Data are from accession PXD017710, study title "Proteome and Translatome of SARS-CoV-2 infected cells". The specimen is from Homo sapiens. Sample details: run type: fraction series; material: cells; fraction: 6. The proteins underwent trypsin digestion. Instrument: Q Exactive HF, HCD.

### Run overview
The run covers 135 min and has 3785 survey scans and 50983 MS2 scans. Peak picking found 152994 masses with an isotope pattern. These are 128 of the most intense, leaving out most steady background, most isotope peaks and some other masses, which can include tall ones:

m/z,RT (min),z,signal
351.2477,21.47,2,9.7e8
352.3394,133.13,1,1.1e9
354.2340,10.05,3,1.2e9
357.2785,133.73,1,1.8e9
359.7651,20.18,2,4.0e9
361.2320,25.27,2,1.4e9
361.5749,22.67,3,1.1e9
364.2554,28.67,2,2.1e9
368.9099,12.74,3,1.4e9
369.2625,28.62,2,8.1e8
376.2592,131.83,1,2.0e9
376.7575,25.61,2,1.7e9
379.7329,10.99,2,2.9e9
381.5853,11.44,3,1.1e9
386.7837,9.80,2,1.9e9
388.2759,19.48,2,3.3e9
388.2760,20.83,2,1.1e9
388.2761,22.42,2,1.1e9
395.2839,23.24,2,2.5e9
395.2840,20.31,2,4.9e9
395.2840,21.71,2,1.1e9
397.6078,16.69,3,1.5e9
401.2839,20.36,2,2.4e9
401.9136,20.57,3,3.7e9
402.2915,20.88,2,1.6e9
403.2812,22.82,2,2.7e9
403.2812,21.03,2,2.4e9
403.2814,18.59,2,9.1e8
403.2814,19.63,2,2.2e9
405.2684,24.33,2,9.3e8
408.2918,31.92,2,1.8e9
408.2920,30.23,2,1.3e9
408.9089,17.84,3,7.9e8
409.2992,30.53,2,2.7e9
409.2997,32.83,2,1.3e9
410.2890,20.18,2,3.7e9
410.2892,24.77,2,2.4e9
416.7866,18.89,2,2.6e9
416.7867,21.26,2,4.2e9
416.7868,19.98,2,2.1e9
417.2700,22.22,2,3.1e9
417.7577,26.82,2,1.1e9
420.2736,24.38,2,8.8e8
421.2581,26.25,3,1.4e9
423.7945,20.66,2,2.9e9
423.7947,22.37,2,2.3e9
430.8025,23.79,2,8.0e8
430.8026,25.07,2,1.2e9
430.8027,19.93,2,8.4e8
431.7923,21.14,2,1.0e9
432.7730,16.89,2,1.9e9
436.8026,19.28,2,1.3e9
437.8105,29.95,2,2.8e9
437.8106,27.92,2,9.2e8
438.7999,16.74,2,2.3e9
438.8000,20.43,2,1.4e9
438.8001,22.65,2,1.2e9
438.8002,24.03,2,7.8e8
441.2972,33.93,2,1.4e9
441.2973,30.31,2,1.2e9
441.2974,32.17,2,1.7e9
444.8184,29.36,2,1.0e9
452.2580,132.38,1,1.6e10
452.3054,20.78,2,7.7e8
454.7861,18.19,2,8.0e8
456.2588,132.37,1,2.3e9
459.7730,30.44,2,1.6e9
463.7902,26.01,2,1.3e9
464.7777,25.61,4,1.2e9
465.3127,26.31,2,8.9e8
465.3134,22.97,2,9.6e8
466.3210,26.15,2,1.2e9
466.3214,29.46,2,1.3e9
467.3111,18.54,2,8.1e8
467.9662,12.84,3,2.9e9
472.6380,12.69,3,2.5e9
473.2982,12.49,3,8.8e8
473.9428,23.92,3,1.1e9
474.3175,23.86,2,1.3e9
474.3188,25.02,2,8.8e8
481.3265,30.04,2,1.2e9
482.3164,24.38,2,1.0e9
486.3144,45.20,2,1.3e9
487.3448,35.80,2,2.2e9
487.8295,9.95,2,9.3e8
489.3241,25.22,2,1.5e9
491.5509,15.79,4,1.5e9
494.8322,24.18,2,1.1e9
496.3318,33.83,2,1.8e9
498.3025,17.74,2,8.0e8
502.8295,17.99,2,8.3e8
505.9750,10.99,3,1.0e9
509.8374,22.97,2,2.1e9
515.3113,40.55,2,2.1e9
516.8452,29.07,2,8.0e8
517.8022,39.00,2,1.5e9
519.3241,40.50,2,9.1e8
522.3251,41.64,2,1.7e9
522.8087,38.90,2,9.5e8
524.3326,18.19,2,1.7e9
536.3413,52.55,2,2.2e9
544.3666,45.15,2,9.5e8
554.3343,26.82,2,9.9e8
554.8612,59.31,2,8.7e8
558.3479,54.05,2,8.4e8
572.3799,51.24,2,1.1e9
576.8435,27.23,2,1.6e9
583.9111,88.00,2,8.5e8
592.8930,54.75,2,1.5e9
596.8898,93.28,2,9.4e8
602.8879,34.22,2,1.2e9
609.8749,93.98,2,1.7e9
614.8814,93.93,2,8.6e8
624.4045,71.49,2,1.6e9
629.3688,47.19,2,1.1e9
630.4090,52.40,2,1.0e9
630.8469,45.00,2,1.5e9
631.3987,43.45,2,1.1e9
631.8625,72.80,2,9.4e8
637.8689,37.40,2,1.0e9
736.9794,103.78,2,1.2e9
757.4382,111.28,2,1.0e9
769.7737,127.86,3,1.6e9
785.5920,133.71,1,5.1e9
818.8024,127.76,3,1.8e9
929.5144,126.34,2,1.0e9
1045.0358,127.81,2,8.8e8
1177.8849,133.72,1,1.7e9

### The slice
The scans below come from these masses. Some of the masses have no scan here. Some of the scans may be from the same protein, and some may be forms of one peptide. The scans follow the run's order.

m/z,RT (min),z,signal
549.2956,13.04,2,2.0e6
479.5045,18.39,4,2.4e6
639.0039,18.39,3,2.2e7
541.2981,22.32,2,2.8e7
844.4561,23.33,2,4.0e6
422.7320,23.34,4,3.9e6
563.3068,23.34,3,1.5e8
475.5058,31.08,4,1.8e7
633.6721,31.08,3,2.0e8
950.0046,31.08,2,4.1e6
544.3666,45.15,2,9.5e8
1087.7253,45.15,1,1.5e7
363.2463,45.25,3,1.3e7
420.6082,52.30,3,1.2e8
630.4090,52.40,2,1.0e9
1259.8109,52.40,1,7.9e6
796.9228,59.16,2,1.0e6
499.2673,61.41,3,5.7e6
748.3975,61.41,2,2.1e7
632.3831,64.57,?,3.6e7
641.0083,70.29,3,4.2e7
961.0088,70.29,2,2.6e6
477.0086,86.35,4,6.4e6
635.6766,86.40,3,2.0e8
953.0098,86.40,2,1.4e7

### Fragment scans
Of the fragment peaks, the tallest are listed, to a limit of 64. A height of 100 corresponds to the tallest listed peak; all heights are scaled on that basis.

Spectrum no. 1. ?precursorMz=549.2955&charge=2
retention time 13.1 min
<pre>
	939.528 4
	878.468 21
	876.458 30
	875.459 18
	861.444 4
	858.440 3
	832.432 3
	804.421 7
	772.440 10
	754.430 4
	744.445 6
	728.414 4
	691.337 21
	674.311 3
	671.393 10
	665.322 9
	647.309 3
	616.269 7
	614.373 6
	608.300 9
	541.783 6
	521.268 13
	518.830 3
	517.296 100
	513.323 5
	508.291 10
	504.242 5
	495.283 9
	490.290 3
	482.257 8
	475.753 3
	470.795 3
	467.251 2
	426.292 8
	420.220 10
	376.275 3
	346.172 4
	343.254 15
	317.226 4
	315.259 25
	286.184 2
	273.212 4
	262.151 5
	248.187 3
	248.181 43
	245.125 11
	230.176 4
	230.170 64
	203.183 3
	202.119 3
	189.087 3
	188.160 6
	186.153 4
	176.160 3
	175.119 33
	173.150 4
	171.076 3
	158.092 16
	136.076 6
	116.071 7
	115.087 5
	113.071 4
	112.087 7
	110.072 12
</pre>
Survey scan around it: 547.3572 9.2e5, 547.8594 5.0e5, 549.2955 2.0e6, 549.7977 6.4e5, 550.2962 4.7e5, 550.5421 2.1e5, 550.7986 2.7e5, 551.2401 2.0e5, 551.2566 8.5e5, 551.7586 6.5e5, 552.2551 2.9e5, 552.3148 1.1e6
Peak labels: y1 at 175.12 | y2 at 262.15 | y4 at 420.22 | y5 at 521.27 | y6 at 608.30 | b1 at 343.25 | b2 at 490.29 | y1-NH3 at 158.09 | y2-NH3 at 245.13 | y3-NH3 at 346.17 | y5-NH3 at 504.24 | y7-CH4SO at 691.34 | b2-CH4SO at 426.29 | b3-CH4SO at 513.32 | b4-CH4SO at 614.37 | b5-CH4SO at 671.39 | b6-CH4SO at 772.44 | a1 at 315.26 | parent-CH4SO++ at 517.30 | Imm-R-NH3 at 112.09 | cleaved tag at 230.17
Peptide: [+229.1629]-LM[+15.9949]STGTSR
Reliability: very high, 99%
Alternative assignments: none found
From: Coronin-2A (CORO2A, Q92828)

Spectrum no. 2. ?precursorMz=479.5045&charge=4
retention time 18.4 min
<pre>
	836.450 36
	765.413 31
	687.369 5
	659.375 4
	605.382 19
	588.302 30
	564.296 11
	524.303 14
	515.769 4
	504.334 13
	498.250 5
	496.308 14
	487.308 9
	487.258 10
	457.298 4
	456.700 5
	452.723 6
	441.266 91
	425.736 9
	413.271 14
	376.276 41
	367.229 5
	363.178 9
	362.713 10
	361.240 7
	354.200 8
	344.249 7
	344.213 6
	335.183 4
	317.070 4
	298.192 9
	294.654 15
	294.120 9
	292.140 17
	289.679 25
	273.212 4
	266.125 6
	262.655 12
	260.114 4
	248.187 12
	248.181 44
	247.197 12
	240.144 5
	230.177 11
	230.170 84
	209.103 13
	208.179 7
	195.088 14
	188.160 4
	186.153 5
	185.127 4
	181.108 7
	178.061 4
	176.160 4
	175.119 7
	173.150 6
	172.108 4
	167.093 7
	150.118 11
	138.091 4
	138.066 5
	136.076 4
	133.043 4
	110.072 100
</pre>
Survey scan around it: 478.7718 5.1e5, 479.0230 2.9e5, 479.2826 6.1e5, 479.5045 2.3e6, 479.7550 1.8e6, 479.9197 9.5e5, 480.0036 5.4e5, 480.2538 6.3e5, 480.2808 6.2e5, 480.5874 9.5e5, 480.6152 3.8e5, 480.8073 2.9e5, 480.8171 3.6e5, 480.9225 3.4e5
Peak labels: y1 at 376.28 | y2 at 504.33 | y3 at 605.38 | y4 at 765.41 | y5 at 836.45 | y6++ at 487.26 | y7++ at 515.77 | y8++ at 564.30 | b2 at 441.27 | b3 at 588.30 | b4 at 687.37 | y2-NH3 at 487.31 | b3-CH4SO at 524.30 | a2 at 413.27 | a4 at 659.38 | int(GH-CO) at 167.09 | int(HA-CO) at 181.11 | int(GH) at 195.09 | int(HA) at 209.10 | int(GHA) at 266.13 | int(PGH) at 292.14 | int(PGHA) at 363.18 | Imm-H at 110.07 | Imm-C(cam) at 133.04 | cleaved tag at 230.17
Peptide: [+229.1629]-PNM[+15.9949]VTPGHAC[+57.0215]TQK[+229.1629]
Reliability: very high, 99%
Alternative assignments: none found
From: Fructose-bisphosphate aldolase A (ALDOA, P04075)

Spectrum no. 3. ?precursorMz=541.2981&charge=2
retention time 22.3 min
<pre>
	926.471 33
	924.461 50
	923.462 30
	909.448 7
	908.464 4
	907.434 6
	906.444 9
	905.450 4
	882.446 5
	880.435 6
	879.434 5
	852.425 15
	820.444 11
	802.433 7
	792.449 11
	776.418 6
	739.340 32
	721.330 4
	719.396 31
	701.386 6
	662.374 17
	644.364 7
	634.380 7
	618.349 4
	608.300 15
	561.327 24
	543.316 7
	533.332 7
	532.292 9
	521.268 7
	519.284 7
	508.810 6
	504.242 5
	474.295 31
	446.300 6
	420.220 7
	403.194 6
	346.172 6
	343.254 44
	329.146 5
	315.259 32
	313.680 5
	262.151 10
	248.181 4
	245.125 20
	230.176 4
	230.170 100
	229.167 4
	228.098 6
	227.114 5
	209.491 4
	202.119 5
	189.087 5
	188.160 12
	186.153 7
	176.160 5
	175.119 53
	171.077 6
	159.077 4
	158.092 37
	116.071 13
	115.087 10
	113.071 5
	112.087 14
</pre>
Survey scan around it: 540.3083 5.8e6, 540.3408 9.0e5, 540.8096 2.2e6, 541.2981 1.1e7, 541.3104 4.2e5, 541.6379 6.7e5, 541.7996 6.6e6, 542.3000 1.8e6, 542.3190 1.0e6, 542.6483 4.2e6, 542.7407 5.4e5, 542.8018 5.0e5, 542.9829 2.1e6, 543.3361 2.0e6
Against scan 1, the neutral mass is about 15.99 Da lighter. Shared peaks include scan 1's b1, y1, y2, y4, y5 and y6. Shifted by that mass: that scan's b2 to 474.30.
Peak labels: y1 at 175.12 | y2 at 262.15 | y4 at 420.22 | y5 at 521.27 | y6 at 608.30 | y7 at 739.34 | b1 at 343.25 | b2 at 474.30 | b3 at 561.33 | b4 at 662.37 | b5 at 719.40 | b6 at 820.44 | y1-NH3 at 158.09 | y2-NH3 at 245.13 | y3-NH3 at 346.17 | y4-NH3 at 403.19 | y5-NH3 at 504.24 | y7-H2O at 721.33 | b3-H2O at 543.32 | b4-H2O at 644.36 | b5-H2O at 701.39 | b6-H2O at 802.43 | a1 at 315.26 | a2 at 446.30 | a3 at 533.33 | a4 at 634.38 | a6 at 792.45 | parent-H2O++ at 532.29 | int(TG) at 159.08 | int(ST-H2O) at 171.08 | int(ST) at 189.09 | Imm-R-NH3 at 112.09 | cleaved tag at 230.17
Peptide: [+229.1629]-LMSTGTSR
Reliability: very high, 99%
Alternative assignments: none found
From: Coronin-2A (CORO2A, Q92828)

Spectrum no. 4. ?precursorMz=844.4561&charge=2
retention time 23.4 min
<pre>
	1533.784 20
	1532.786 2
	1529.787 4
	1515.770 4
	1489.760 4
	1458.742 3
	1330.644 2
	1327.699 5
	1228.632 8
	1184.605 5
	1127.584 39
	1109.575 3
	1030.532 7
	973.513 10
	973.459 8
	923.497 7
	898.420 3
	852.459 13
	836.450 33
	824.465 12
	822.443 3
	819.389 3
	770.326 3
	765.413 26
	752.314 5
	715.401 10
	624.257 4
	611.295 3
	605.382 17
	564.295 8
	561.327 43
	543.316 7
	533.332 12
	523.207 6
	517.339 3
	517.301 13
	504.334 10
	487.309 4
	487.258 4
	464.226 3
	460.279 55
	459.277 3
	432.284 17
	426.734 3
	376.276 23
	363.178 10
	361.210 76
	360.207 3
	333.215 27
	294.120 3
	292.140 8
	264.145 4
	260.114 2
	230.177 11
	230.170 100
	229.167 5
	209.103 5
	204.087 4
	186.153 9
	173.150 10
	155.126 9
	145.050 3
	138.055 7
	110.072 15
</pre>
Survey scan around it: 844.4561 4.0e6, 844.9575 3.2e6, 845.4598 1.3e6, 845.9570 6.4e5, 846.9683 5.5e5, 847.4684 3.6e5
Relative to scan 2, the neutral mass is about 227.09 Da lighter. Recurring here: that scan's y1, y2, y3, y4, y5, y6++ and y8++. Moved by the same mass: that scan's b3 to 361.21 (b1 here), b4 to 460.28 (b2 here).
Peak labels: y1 at 376.28 | y2 at 504.33 | y3 at 605.38 | y4 at 765.41 | y5 at 836.45 | y6 at 973.51 | y6++ at 487.26 | y7 at 1030.53 | y8 at 1127.58 | y8++ at 564.30 | y9 at 1228.63 | y10 at 1327.70 | b1 at 361.21 | b2 at 460.28 | b3 at 561.33 | b5 at 715.40 | b6 at 852.46 | b6++ at 426.73 | b7 at 923.50 | y2-NH3 at 487.31 | y8-H2O at 1109.58 | b3-H2O at 543.32 | a1 at 333.22 | a2 at 432.28 | a3 at 533.33 | a6 at 824.47 | int(HA) at 209.10 | int(PGH) at 292.14 | int(PGHA) at 363.18 | int(PGHAC[+57.0215]) at 523.21 | int(PGHAC[+57.0215]T) at 624.26 | Imm-H at 110.07 | cleaved tag at 230.17
Peptide: [+229.1629]-MVTPGHAC[+57.0215]TQK[+229.1629]
Reliability: very high, 99%
Alternative assignments: none found
From: Fructose-bisphosphate aldolase A (ALDOA, P04075)

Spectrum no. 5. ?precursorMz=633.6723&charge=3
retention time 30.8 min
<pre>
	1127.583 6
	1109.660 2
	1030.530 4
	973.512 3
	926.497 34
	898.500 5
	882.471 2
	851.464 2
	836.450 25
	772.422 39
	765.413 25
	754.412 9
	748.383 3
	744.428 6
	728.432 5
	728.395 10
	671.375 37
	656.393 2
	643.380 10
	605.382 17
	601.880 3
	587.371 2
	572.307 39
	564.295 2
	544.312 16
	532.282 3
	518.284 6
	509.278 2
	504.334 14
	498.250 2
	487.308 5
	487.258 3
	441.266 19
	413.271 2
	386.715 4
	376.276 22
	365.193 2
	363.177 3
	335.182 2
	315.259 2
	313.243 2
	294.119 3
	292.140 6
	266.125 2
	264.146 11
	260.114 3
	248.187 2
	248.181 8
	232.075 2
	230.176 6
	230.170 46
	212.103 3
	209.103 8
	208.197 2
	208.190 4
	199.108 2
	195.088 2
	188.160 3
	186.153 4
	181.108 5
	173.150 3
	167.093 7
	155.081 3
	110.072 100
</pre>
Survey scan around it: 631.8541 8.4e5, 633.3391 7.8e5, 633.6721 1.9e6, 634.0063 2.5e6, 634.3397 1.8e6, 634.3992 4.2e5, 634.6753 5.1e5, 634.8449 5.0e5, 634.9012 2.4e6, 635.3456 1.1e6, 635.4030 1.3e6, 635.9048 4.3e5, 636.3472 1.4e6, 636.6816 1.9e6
Compared with scan 2, this peptide measures about 15.99 Da lighter. Recurring here: scan 2's b2, y1, y2, y3, y4, y5, y6++ and y8++. Shifted by that mass: scan 2's b3 to 572.31, b4 to 671.38.
Peak labels: y1 at 376.28 | y2 at 504.33 | y3 at 605.38 | y4 at 765.41 | y5 at 836.45 | y6 at 973.51 | y6++ at 487.26 | y7 at 1030.53 | y8 at 1127.58 | y8++ at 564.30 | b2 at 441.27 | b3 at 572.31 | b4 at 671.38 | b5 at 772.42 | b7 at 926.50 | b8++ at 532.28 | y2-NH3 at 487.31 | y3-H2O at 587.37 | y4-NH3 at 748.38 | b5-H2O at 754.41 | b6-H2O at 851.46 | a2 at 413.27 | a3 at 544.31 | a4 at 643.38 | a5 at 744.43 | a7 at 898.50 | int(PG) at 155.08 | int(GH-CO) at 167.09 | int(HA-CO) at 181.11 | int(GH) at 195.09 | int(TP) at 199.11 | int(HA) at 209.10 | int(AC[+57.0215]) at 232.08 | int(GHA) at 266.13 | int(PGH) at 292.14 | int(PGHA) at 363.18 | Imm-H at 110.07 | cleaved tag at 230.17
Peptide: [+229.1629]-PNMVTPGHAC[+57.0215]TQK[+229.1629]
Reliability: very high, 99%
Alternative assignments: none found
From: Fructose-bisphosphate aldolase A (ALDOA, P04075)

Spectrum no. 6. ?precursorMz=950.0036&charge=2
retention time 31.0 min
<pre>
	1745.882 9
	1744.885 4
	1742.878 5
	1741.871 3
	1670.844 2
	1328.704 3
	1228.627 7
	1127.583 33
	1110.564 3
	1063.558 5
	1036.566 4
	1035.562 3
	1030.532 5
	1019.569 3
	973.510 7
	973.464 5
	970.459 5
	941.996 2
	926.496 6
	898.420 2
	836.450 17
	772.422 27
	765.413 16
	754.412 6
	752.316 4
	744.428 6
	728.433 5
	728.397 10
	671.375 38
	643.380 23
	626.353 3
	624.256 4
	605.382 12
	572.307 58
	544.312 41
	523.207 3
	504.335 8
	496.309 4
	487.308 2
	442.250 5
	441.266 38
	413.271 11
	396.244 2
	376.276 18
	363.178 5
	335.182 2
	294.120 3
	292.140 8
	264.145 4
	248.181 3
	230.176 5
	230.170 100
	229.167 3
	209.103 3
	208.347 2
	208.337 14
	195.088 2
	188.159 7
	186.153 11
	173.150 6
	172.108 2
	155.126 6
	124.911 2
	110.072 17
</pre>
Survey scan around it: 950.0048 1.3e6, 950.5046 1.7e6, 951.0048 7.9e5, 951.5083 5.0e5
The same neutral mass as scan 5, in a different charge state and at about the same time. The peaks in common include that scan's y1, y2, y3, y4, y5, y6, y7 and y8.
Peak labels: y1 at 376.28 | y2 at 504.34 | y3 at 605.38 | y4 at 765.41 | y5 at 836.45 | y6 at 973.51 | y7 at 1030.53 | y8 at 1127.58 | y9 at 1228.63 | b2 at 441.27 | b3 at 572.31 | b4 at 671.38 | b5 at 772.42 | b7 at 926.50 | b8 at 1063.56 | y2-NH3 at 487.31 | y8-NH3 at 1110.56 | b5-H2O at 754.41 | a2 at 413.27 | a3 at 544.31 | a4 at 643.38 | a5 at 744.43 | a8 at 1035.56 | int(GH) at 195.09 | int(HA) at 209.10 | int(PGH) at 292.14 | int(PGHA) at 363.18 | int(PGHAC[+57.0215]) at 523.21 | int(PGHAC[+57.0215]T) at 624.26 | Imm-H at 110.07 | cleaved tag at 230.17
Peptide: [+229.1629]-PNMVTPGHAC[+57.0215]TQK[+229.1629]
Reliability: very high, 99%
Alternative assignments: none found
From: Fructose-bisphosphate aldolase A (ALDOA, P04075)

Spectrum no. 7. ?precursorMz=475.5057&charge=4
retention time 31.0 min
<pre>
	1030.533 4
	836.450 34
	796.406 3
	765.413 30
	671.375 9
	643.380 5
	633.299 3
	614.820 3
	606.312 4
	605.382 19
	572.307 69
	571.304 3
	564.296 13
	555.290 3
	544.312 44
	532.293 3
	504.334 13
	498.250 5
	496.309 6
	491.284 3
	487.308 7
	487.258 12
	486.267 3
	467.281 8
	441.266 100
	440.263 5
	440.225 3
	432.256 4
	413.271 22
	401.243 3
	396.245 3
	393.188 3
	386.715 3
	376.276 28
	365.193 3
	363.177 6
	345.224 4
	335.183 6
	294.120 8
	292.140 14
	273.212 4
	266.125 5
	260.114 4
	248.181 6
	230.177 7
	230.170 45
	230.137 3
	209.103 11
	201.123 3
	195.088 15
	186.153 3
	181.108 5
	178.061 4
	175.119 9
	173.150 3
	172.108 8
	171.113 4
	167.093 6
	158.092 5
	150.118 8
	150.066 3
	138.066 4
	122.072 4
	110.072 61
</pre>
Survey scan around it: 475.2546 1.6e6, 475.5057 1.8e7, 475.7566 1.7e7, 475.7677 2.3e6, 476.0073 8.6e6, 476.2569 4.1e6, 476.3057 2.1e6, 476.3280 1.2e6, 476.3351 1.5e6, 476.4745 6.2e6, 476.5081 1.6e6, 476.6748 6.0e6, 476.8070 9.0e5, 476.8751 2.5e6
Same neutral mass as scan 6, in a different charge state and at about the same time. Recurring here: that scan's b3, b4, y1, y2, y3, y4, y5 and y7.
Peak labels: y1 at 376.28 | y2 at 504.33 | y3 at 605.38 | y4 at 765.41 | y5 at 836.45 | y6++ at 487.26 | y7 at 1030.53 | y8++ at 564.30 | y9++ at 614.82 | b2 at 441.27 | b3 at 572.31 | b4 at 671.38 | y2-NH3 at 487.31 | y9-NH3++ at 606.31 | a2 at 413.27 | a3 at 544.31 | a4 at 643.38 | int(GH-CO) at 167.09 | int(HA-CO) at 181.11 | int(GH) at 195.09 | int(VT) at 201.12 | int(HA) at 209.10 | int(GHA) at 266.13 | int(PGH) at 292.14 | int(PGHA) at 363.18 | int(TPGH) at 393.19 | Imm-H at 110.07 | cleaved tag at 230.17
Peptide: [+229.1629]-PNMVTPGHAC[+57.0215]TQK[+229.1629]
Reliability: very high, 99%
Alternative assignments: none found
From: Fructose-bisphosphate aldolase A (ALDOA, P04075)

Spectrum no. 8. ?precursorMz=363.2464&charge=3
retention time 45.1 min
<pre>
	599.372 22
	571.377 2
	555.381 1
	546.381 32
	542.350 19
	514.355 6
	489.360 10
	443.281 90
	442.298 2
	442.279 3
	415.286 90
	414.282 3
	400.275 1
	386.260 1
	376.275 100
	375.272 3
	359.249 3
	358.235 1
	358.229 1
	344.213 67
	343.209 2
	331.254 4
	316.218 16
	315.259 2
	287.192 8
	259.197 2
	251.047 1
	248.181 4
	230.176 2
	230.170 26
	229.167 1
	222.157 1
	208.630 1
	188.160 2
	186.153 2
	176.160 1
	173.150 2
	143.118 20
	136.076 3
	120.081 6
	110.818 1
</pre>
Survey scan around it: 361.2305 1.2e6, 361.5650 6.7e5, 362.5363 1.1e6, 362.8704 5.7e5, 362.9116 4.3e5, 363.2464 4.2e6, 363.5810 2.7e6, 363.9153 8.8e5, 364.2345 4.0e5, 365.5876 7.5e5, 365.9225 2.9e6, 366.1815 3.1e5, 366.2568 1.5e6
Peak labels: y1 at 376.28 | y2 at 489.36 | y3 at 546.38 | b1 at 287.19 | b2 at 344.21 | b3 at 443.28 | b4 at 542.35 | b5 at 599.37 | y1-NH3 at 359.25 | a1 at 259.20 | a2 at 316.22 | a3 at 415.29 | a4 at 514.36 | a5 at 571.38 | cleaved tag at 230.17
Peptide: [+229.1629]-GGVVGIK[+229.1629]
Reliability: very high, 99%
Alternative assignments: none found
From: Fructose-bisphosphate aldolase A (ALDOA, P04075)

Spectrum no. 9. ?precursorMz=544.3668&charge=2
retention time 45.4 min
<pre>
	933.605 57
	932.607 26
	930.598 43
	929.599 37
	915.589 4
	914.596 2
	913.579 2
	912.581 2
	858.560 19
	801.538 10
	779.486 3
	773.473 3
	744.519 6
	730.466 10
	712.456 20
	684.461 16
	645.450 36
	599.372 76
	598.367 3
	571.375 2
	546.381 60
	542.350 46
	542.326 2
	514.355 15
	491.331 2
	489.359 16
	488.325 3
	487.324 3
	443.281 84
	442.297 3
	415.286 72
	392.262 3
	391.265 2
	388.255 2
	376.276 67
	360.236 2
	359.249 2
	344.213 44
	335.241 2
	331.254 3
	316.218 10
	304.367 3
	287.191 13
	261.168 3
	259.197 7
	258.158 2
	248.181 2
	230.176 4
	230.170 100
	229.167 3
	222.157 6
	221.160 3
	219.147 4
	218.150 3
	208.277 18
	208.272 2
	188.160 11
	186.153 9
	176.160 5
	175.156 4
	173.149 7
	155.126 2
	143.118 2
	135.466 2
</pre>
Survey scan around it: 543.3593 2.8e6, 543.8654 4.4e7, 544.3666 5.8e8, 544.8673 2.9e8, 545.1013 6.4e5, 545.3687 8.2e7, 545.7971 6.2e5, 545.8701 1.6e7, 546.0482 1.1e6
Same neutral mass as scan 8, in a different charge state and at about the same time. Shared peaks include scan 8's b1, b2, b3, b4, b5, y1, y2 and y3.
Peak labels: y1 at 376.28 | y2 at 489.36 | y3 at 546.38 | y4 at 645.45 | y5 at 744.52 | y6 at 801.54 | b1 at 287.19 | b2 at 344.21 | b3 at 443.28 | b4 at 542.35 | b5 at 599.37 | b6 at 712.46 | y1-NH3 at 359.25 | a1 at 259.20 | a2 at 316.22 | a3 at 415.29 | a4 at 514.36 | a5 at 571.38 | a6 at 684.46 | cleaved tag at 230.17
Peptide: [+229.1629]-GGVVGIK[+229.1629]
Reliability: very high, 99%
Alternative assignments: none found
From: Fructose-bisphosphate aldolase A (ALDOA, P04075)

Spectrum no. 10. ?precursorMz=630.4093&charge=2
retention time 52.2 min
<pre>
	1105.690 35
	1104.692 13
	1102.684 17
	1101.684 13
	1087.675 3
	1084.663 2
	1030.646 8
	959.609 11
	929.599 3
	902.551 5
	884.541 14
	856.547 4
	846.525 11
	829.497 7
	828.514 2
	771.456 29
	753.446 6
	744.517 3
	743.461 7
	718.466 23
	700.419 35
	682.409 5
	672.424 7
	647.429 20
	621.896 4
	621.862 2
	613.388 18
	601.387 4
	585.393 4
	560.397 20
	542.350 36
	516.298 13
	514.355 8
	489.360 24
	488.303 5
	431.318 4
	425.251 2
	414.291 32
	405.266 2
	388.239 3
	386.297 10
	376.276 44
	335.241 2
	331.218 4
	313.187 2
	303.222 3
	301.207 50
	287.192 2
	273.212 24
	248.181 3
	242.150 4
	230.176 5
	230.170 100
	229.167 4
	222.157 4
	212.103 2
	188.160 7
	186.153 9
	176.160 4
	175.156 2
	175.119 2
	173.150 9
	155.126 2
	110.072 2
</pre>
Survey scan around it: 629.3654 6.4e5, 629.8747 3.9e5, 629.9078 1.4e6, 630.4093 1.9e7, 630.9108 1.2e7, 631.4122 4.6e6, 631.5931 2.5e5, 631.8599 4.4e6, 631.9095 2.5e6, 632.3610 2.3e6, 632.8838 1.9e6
Peak labels: y1 at 376.28 | y2 at 489.36 | y3 at 560.40 | y4 at 647.43 | y5 at 718.47 | y6 at 846.53 | y7 at 959.61 | b1 at 301.21 | b2 at 414.29 | b3 at 542.35 | b4 at 613.39 | b5 at 700.42 | b6 at 771.46 | b7 at 884.54 | y6-H2O at 828.51 | y6-NH3 at 829.50 | b5-H2O at 682.41 | b6-H2O at 753.45 | a1 at 273.21 | a2 at 386.30 | a3 at 514.36 | a4 at 585.39 | a5 at 672.42 | a6 at 743.46 | a7 at 856.55 | parent-NH3++ at 621.90 | int(LQ) at 242.15 | int(LQA) at 313.19 | cleaved tag at 230.17
Peptide: [+229.1629]-ALQASALK[+229.1629]
Reliability: very high, 99%
Alternative assignments: none found
From: Fructose-bisphosphate aldolase A (ALDOA, P04075)

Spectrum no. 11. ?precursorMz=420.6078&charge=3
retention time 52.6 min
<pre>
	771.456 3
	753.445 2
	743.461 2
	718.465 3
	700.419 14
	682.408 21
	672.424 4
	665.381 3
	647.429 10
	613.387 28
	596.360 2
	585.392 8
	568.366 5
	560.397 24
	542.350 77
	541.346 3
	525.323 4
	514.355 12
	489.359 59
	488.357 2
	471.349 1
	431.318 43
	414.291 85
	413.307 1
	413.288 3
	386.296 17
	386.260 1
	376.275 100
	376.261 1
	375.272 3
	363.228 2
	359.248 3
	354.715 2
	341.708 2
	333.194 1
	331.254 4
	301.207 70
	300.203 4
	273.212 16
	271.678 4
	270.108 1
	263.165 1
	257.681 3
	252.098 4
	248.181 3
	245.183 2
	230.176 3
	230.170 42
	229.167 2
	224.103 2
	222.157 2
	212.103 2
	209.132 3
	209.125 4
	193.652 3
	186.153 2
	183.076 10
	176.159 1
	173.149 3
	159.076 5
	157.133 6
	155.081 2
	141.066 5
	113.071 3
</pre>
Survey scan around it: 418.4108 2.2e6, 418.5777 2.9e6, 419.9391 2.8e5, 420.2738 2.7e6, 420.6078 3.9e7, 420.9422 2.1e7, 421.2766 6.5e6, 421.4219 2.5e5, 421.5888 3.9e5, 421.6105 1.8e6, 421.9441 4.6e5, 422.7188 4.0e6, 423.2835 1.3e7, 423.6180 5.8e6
Same neutral mass as scan 10, at another charge and at about the same time. The peaks in common include scan 10's b4, b5, b6, y1, y2, y3, y4 and y5.
Peak labels: y1 at 376.28 | y2 at 489.36 | y2++ at 245.18 | y3 at 560.40 | y4 at 647.43 | y5 at 718.47 | b1 at 301.21 | b2 at 414.29 | b3 at 542.35 | b4 at 613.39 | b5 at 700.42 | b6 at 771.46 | y1-NH3 at 359.25 | y2-H2O at 471.35 | b3-NH3 at 525.32 | b4-NH3 at 596.36 | b5-H2O at 682.41 | b6-H2O at 753.45 | a1 at 273.21 | a2 at 386.30 | a3 at 514.36 | a4 at 585.39 | a5 at 672.42 | a6 at 743.46 | int(AS-H2O) at 141.07 | int(AS) at 159.08 | cleaved tag at 230.17
Peptide: [+229.1629]-ALQASALK[+229.1629]
Reliability: very high, 99%
Alternative assignments: none found
From: Fructose-bisphosphate aldolase A (ALDOA, P04075)

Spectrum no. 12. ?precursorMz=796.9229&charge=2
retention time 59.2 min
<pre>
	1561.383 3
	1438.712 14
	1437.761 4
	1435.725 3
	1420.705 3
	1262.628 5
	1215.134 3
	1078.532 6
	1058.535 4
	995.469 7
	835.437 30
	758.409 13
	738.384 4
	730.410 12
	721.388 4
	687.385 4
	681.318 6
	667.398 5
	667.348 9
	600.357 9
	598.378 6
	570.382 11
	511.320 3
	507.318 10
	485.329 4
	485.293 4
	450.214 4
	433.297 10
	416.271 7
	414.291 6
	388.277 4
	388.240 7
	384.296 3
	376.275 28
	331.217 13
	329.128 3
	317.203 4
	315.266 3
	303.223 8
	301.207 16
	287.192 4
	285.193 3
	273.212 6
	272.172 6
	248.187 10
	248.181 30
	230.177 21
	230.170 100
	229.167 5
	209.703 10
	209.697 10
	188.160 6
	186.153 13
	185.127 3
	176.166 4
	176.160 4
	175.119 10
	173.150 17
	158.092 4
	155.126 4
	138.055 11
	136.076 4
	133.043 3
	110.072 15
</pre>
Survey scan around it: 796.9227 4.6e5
Peak labels: y1 at 376.28 | y2 at 507.32 | y3 at 667.35 | y4 at 738.38 | y5 at 835.44 | y6 at 995.47 | y9 at 1262.63 | b1 at 331.22 | b2 at 388.24 | b3 at 485.29 | b4 at 598.38 | b5 at 758.41 | a1 at 303.22 | a4 at 570.38 | a5 at 730.41 | int(C[+57.0215]PA) at 329.13 | Imm-C(cam) at 133.04 | cleaved tag at 230.17
Peptide: [+229.1629]-TGPLC[+57.0215]PAC[+57.0215]MK[+229.1629]
Reliability: very high, 99%
Alternative assignments: none found
From: DNA polymerase alpha catalytic subunit (POLA1, P09884)

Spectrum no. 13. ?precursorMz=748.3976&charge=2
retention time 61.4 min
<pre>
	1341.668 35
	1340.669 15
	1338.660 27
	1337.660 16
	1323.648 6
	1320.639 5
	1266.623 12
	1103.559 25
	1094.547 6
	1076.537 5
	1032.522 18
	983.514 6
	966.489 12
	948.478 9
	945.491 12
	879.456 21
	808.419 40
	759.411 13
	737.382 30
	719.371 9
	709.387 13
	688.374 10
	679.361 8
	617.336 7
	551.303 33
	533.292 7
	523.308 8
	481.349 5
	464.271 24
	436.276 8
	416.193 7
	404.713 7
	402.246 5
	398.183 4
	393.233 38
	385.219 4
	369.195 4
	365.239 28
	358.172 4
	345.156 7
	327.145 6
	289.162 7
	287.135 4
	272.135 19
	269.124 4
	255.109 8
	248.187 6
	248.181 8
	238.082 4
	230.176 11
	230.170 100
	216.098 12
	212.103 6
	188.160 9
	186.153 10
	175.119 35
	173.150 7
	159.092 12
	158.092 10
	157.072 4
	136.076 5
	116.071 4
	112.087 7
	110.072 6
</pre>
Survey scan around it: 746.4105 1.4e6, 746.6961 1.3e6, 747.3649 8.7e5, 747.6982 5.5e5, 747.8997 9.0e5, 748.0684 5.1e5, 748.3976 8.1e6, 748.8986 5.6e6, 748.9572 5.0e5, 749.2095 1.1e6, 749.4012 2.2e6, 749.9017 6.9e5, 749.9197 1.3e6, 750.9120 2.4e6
Peak labels: y1 at 175.12 | y2 at 289.16 | y3 at 402.25 | y5 at 617.34 | y6 at 688.37 | y7 at 759.41 | y8 at 945.49 | y9 at 1032.52 | y10 at 1103.56 | b1 at 393.23 | b2 at 464.27 | b3 at 551.30 | b4 at 737.38 | b5 at 808.42 | b6 at 879.46 | b7 at 966.49 | b8 at 1094.55 | y1-NH3 at 158.09 | y2-NH3 at 272.14 | y3-NH3 at 385.22 | b3-H2O at 533.29 | b4-H2O at 719.37 | b7-H2O at 948.48 | b8-H2O at 1076.54 | a1 at 365.24 | a2 at 436.28 | a3 at 523.31 | a4 at 709.39 | int(SQ) at 216.10 | int(ASQ-H2O) at 269.12 | int(ASQ) at 287.14 | int(ASW-H2O) at 327.15 | int(ASW) at 345.16 | int(AASQ) at 358.17 | int(ASWA) at 416.19 | Imm-R-NH3 at 112.09 | Imm-Y at 136.08 | Imm-W at 159.09 | cleaved tag at 230.17
Peptide: [+229.1629]-YASWAASQINR
Reliability: very high, 99%
Alternative assignments: none found
From: ER membrane protein complex subunit 2 (EMC2, Q15006)

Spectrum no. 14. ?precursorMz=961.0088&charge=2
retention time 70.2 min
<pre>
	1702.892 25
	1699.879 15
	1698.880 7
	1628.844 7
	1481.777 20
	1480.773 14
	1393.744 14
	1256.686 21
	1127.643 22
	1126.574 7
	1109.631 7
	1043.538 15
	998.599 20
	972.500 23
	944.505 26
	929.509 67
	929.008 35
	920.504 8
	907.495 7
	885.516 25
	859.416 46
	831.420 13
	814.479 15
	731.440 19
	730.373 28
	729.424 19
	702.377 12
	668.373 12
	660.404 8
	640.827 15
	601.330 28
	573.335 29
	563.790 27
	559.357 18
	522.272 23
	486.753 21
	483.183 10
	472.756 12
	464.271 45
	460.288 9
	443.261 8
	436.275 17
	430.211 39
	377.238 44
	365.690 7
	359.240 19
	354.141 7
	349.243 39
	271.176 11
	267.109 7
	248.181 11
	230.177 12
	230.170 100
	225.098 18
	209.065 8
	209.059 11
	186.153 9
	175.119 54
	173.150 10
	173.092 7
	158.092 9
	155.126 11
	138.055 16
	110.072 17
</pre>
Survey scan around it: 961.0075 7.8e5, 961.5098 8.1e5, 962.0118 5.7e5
Peak labels: y1 at 175.12 | y3 at 359.24 | y4 at 460.29 | y5 at 559.36 | y6 at 660.40 | y7 at 731.44 | b1 at 377.24 | b2 at 464.27 | b3 at 601.33 | b4 at 730.37 | b5 at 859.42 | b6 at 972.50 | b7 at 1043.54 | b7++ at 522.27 | y1-NH3 at 158.09 | y2-NH3 at 271.18 | y4-NH3 at 443.26 | y8-CH4SO at 814.48 | y9-CH4SO at 885.52 | y10-CH4SO at 998.60 | y11-CH4SO at 1127.64 | y12-CH4SO at 1256.69 | y13-CH4SO at 1393.74 | y14-CH4SO at 1480.77 | b8-CH4SO at 1126.57 | a1 at 349.24 | a2 at 436.28 | a3 at 573.34 | a4 at 702.38 | a5 at 831.42 | a6 at 944.51 | parent-CH4SO++ at 929.01 | int(SHE) at 354.14 | int(SHEE) at 483.18 | Imm-H at 110.07 | cleaved tag at 230.17 | parent-CH4SO++ iso1 at 929.51 | y14-CH4SO iso1 at 1481.78
Peptide: [+229.1629]-FSHEEIAM[+15.9949]ATVTALR
Reliability: very high, 99%
Alternative assignments: none found
From: Fructose-bisphosphate aldolase A (ALDOA, P04075)

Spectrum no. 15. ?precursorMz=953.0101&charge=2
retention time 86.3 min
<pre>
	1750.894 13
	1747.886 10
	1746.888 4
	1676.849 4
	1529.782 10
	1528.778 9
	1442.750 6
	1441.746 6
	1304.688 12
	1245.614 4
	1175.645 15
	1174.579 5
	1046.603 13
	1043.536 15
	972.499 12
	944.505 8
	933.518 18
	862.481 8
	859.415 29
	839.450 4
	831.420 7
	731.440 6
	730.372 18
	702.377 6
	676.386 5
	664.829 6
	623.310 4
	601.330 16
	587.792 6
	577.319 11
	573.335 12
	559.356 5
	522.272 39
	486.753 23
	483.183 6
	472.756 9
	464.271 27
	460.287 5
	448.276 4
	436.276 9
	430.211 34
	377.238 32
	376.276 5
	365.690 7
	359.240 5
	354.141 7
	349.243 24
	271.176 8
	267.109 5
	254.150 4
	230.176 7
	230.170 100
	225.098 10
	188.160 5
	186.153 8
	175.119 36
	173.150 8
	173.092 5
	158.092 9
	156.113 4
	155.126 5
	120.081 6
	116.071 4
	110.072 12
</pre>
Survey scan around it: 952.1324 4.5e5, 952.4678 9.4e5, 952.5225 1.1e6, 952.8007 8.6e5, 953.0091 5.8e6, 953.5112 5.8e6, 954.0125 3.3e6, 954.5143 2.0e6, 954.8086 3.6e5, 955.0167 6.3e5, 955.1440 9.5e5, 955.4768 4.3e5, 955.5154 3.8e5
Against scan 14, the neutral mass is about 16.00 Da lighter. Recurring here: that scan's b6, b7, b7++, y1, y3, y4, y5 and y7.
Peak labels: y1 at 175.12 | y3 at 359.24 | y4 at 460.29 | y5 at 559.36 | y7 at 731.44 | y8 at 862.48 | y9 at 933.52 | y10 at 1046.60 | y11 at 1175.65 | y12 at 1304.69 | y13 at 1441.75 | y14 at 1528.78 | b1 at 377.24 | b2 at 464.27 | b3 at 601.33 | b4 at 730.37 | b5 at 859.42 | b6 at 972.50 | b7 at 1043.54 | b7++ at 522.27 | b8 at 1174.58 | b8++ at 587.79 | b9 at 1245.61 | b9++ at 623.31 | y1-NH3 at 158.09 | y2-NH3 at 271.18 | b10-H2O++ at 664.83 | a1 at 349.24 | a2 at 436.28 | a3 at 573.34 | a4 at 702.38 | a5 at 831.42 | a6 at 944.51 | int(AT) at 173.09 | int(SH) at 225.10 | int(HE) at 267.11 | int(SHE) at 354.14 | int(SHEE) at 483.18 | Imm-H at 110.07 | Imm-F at 120.08 | cleaved tag at 230.17 | y13 iso1 at 1442.75 | y14 iso1 at 1529.78
Peptide: [+229.1629]-FSHEEIAMATVTALR
Reliability: very high, 99%
Alternative assignments: none found
From: Fructose-bisphosphate aldolase A (ALDOA, P04075)

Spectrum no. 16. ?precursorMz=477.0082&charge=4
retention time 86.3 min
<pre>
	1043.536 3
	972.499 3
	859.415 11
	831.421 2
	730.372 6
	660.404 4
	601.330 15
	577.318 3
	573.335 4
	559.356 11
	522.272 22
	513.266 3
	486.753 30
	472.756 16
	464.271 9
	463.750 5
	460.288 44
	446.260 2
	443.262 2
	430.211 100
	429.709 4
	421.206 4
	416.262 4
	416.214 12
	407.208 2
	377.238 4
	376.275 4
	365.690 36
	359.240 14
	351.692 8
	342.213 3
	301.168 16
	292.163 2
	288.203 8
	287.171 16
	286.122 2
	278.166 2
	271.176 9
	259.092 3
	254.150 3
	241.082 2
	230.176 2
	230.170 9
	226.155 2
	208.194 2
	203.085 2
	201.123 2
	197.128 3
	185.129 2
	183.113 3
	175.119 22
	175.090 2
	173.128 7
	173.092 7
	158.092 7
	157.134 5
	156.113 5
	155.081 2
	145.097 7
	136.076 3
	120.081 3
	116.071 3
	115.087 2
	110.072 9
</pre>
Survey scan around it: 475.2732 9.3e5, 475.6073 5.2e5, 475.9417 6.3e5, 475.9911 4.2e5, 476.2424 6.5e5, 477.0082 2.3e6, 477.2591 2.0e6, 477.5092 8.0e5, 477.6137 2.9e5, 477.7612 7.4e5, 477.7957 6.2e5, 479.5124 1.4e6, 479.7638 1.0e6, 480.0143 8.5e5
The same neutral mass as scan 15, at another charge and at about the same time. Recurring here: scan 15's b5, b6, b7, b7++, y1, y3, y4 and y5.
Peak labels: y1 at 175.12 | y2 at 288.20 | y3 at 359.24 | y4 at 460.29 | y5 at 559.36 | y6 at 660.40 | b1 at 377.24 | b2 at 464.27 | b3 at 601.33 | b3++ at 301.17 | b4 at 730.37 | b4++ at 365.69 | b5 at 859.42 | b5++ at 430.21 | b6 at 972.50 | b6++ at 486.75 | b7 at 1043.54 | b7++ at 522.27 | y1-NH3 at 158.09 | y2-NH3 at 271.18 | y3-NH3 at 342.21 | y4-NH3 at 443.26 | b2-H2O at 446.26 | b3-H2O++ at 292.16 | b5-H2O++ at 421.21 | b7-H2O++ at 513.27 | a3 at 573.34 | a5 at 831.42 | parent-NH3++++ at 472.76 | int(AT-CO) at 145.10 | int(AT-H2O) at 155.08 | int(IA-CO) at 157.13 | int(AT) at 173.09 | int(TV-CO) at 173.13 | int(AM-CO) at 175.09 | int(TV-H2O) at 183.11 | int(IA) at 185.13 | int(TV) at 201.12 | int(AM) at 203.09 | int(EE-H2O) at 241.08 | int(EE) at 259.09 | Imm-H at 110.07 | Imm-F at 120.08 | cleaved tag at 230.17
Peptide: [+229.1629]-FSHEEIAMATVTALR
Reliability: very high, 99%
Alternative assignments: none found
From: Fructose-bisphosphate aldolase A (ALDOA, P04075)

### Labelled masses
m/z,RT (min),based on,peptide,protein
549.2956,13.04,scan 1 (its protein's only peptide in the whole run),[+229.1629]-LM[+15.9949]STGTSR,CORO2A (rests on one peptide)
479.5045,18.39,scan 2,[+229.1629]-PNM[+15.9949]VTPGHAC[+57.0215]TQK[+229.1629],ALDOA
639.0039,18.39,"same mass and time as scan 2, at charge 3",[+229.1629]-PNM[+15.9949]VTPGHAC[+57.0215]TQK[+229.1629],ALDOA
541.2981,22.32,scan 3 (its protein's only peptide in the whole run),[+229.1629]-LMSTGTSR,CORO2A (rests on one peptide)
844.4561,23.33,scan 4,[+229.1629]-MVTPGHAC[+57.0215]TQK[+229.1629],ALDOA
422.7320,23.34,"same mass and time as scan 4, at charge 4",[+229.1629]-MVTPGHAC[+57.0215]TQK[+229.1629],ALDOA
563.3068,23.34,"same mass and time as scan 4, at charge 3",[+229.1629]-MVTPGHAC[+57.0215]TQK[+229.1629],ALDOA
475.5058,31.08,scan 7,[+229.1629]-PNMVTPGHAC[+57.0215]TQK[+229.1629],ALDOA
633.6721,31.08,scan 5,[+229.1629]-PNMVTPGHAC[+57.0215]TQK[+229.1629],ALDOA
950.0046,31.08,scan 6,[+229.1629]-PNMVTPGHAC[+57.0215]TQK[+229.1629],ALDOA
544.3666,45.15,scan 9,[+229.1629]-GGVVGIK[+229.1629],ALDOA
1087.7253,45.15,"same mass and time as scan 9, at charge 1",[+229.1629]-GGVVGIK[+229.1629],ALDOA
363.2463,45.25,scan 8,[+229.1629]-GGVVGIK[+229.1629],ALDOA
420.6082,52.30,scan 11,[+229.1629]-ALQASALK[+229.1629],ALDOA
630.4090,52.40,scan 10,[+229.1629]-ALQASALK[+229.1629],ALDOA
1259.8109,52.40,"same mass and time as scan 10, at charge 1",[+229.1629]-ALQASALK[+229.1629],ALDOA
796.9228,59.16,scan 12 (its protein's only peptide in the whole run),[+229.1629]-TGPLC[+57.0215]PAC[+57.0215]MK[+229.1629],POLA1 (rests on one peptide)
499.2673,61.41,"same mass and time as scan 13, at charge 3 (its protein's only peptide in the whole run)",[+229.1629]-YASWAASQINR,EMC2 (rests on one peptide)
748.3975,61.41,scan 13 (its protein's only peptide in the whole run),[+229.1629]-YASWAASQINR,EMC2 (rests on one peptide)
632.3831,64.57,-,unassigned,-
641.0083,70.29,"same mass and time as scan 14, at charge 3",[+229.1629]-FSHEEIAM[+15.9949]ATVTALR,ALDOA
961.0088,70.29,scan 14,[+229.1629]-FSHEEIAM[+15.9949]ATVTALR,ALDOA
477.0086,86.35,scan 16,[+229.1629]-FSHEEIAMATVTALR,ALDOA
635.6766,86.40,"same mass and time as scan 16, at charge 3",[+229.1629]-FSHEEIAMATVTALR,ALDOA
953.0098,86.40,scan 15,[+229.1629]-FSHEEIAMATVTALR,ALDOA

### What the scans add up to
- Scans 2, 4, 5, 6, 7, 8, 9, 10, 11, 14, 15 and 16: 5 peptides of Fructose-bisphosphate aldolase A (ALDOA, P04075). These scans cover residues 102-108, 231-258 and 305-312 of its 364 residues.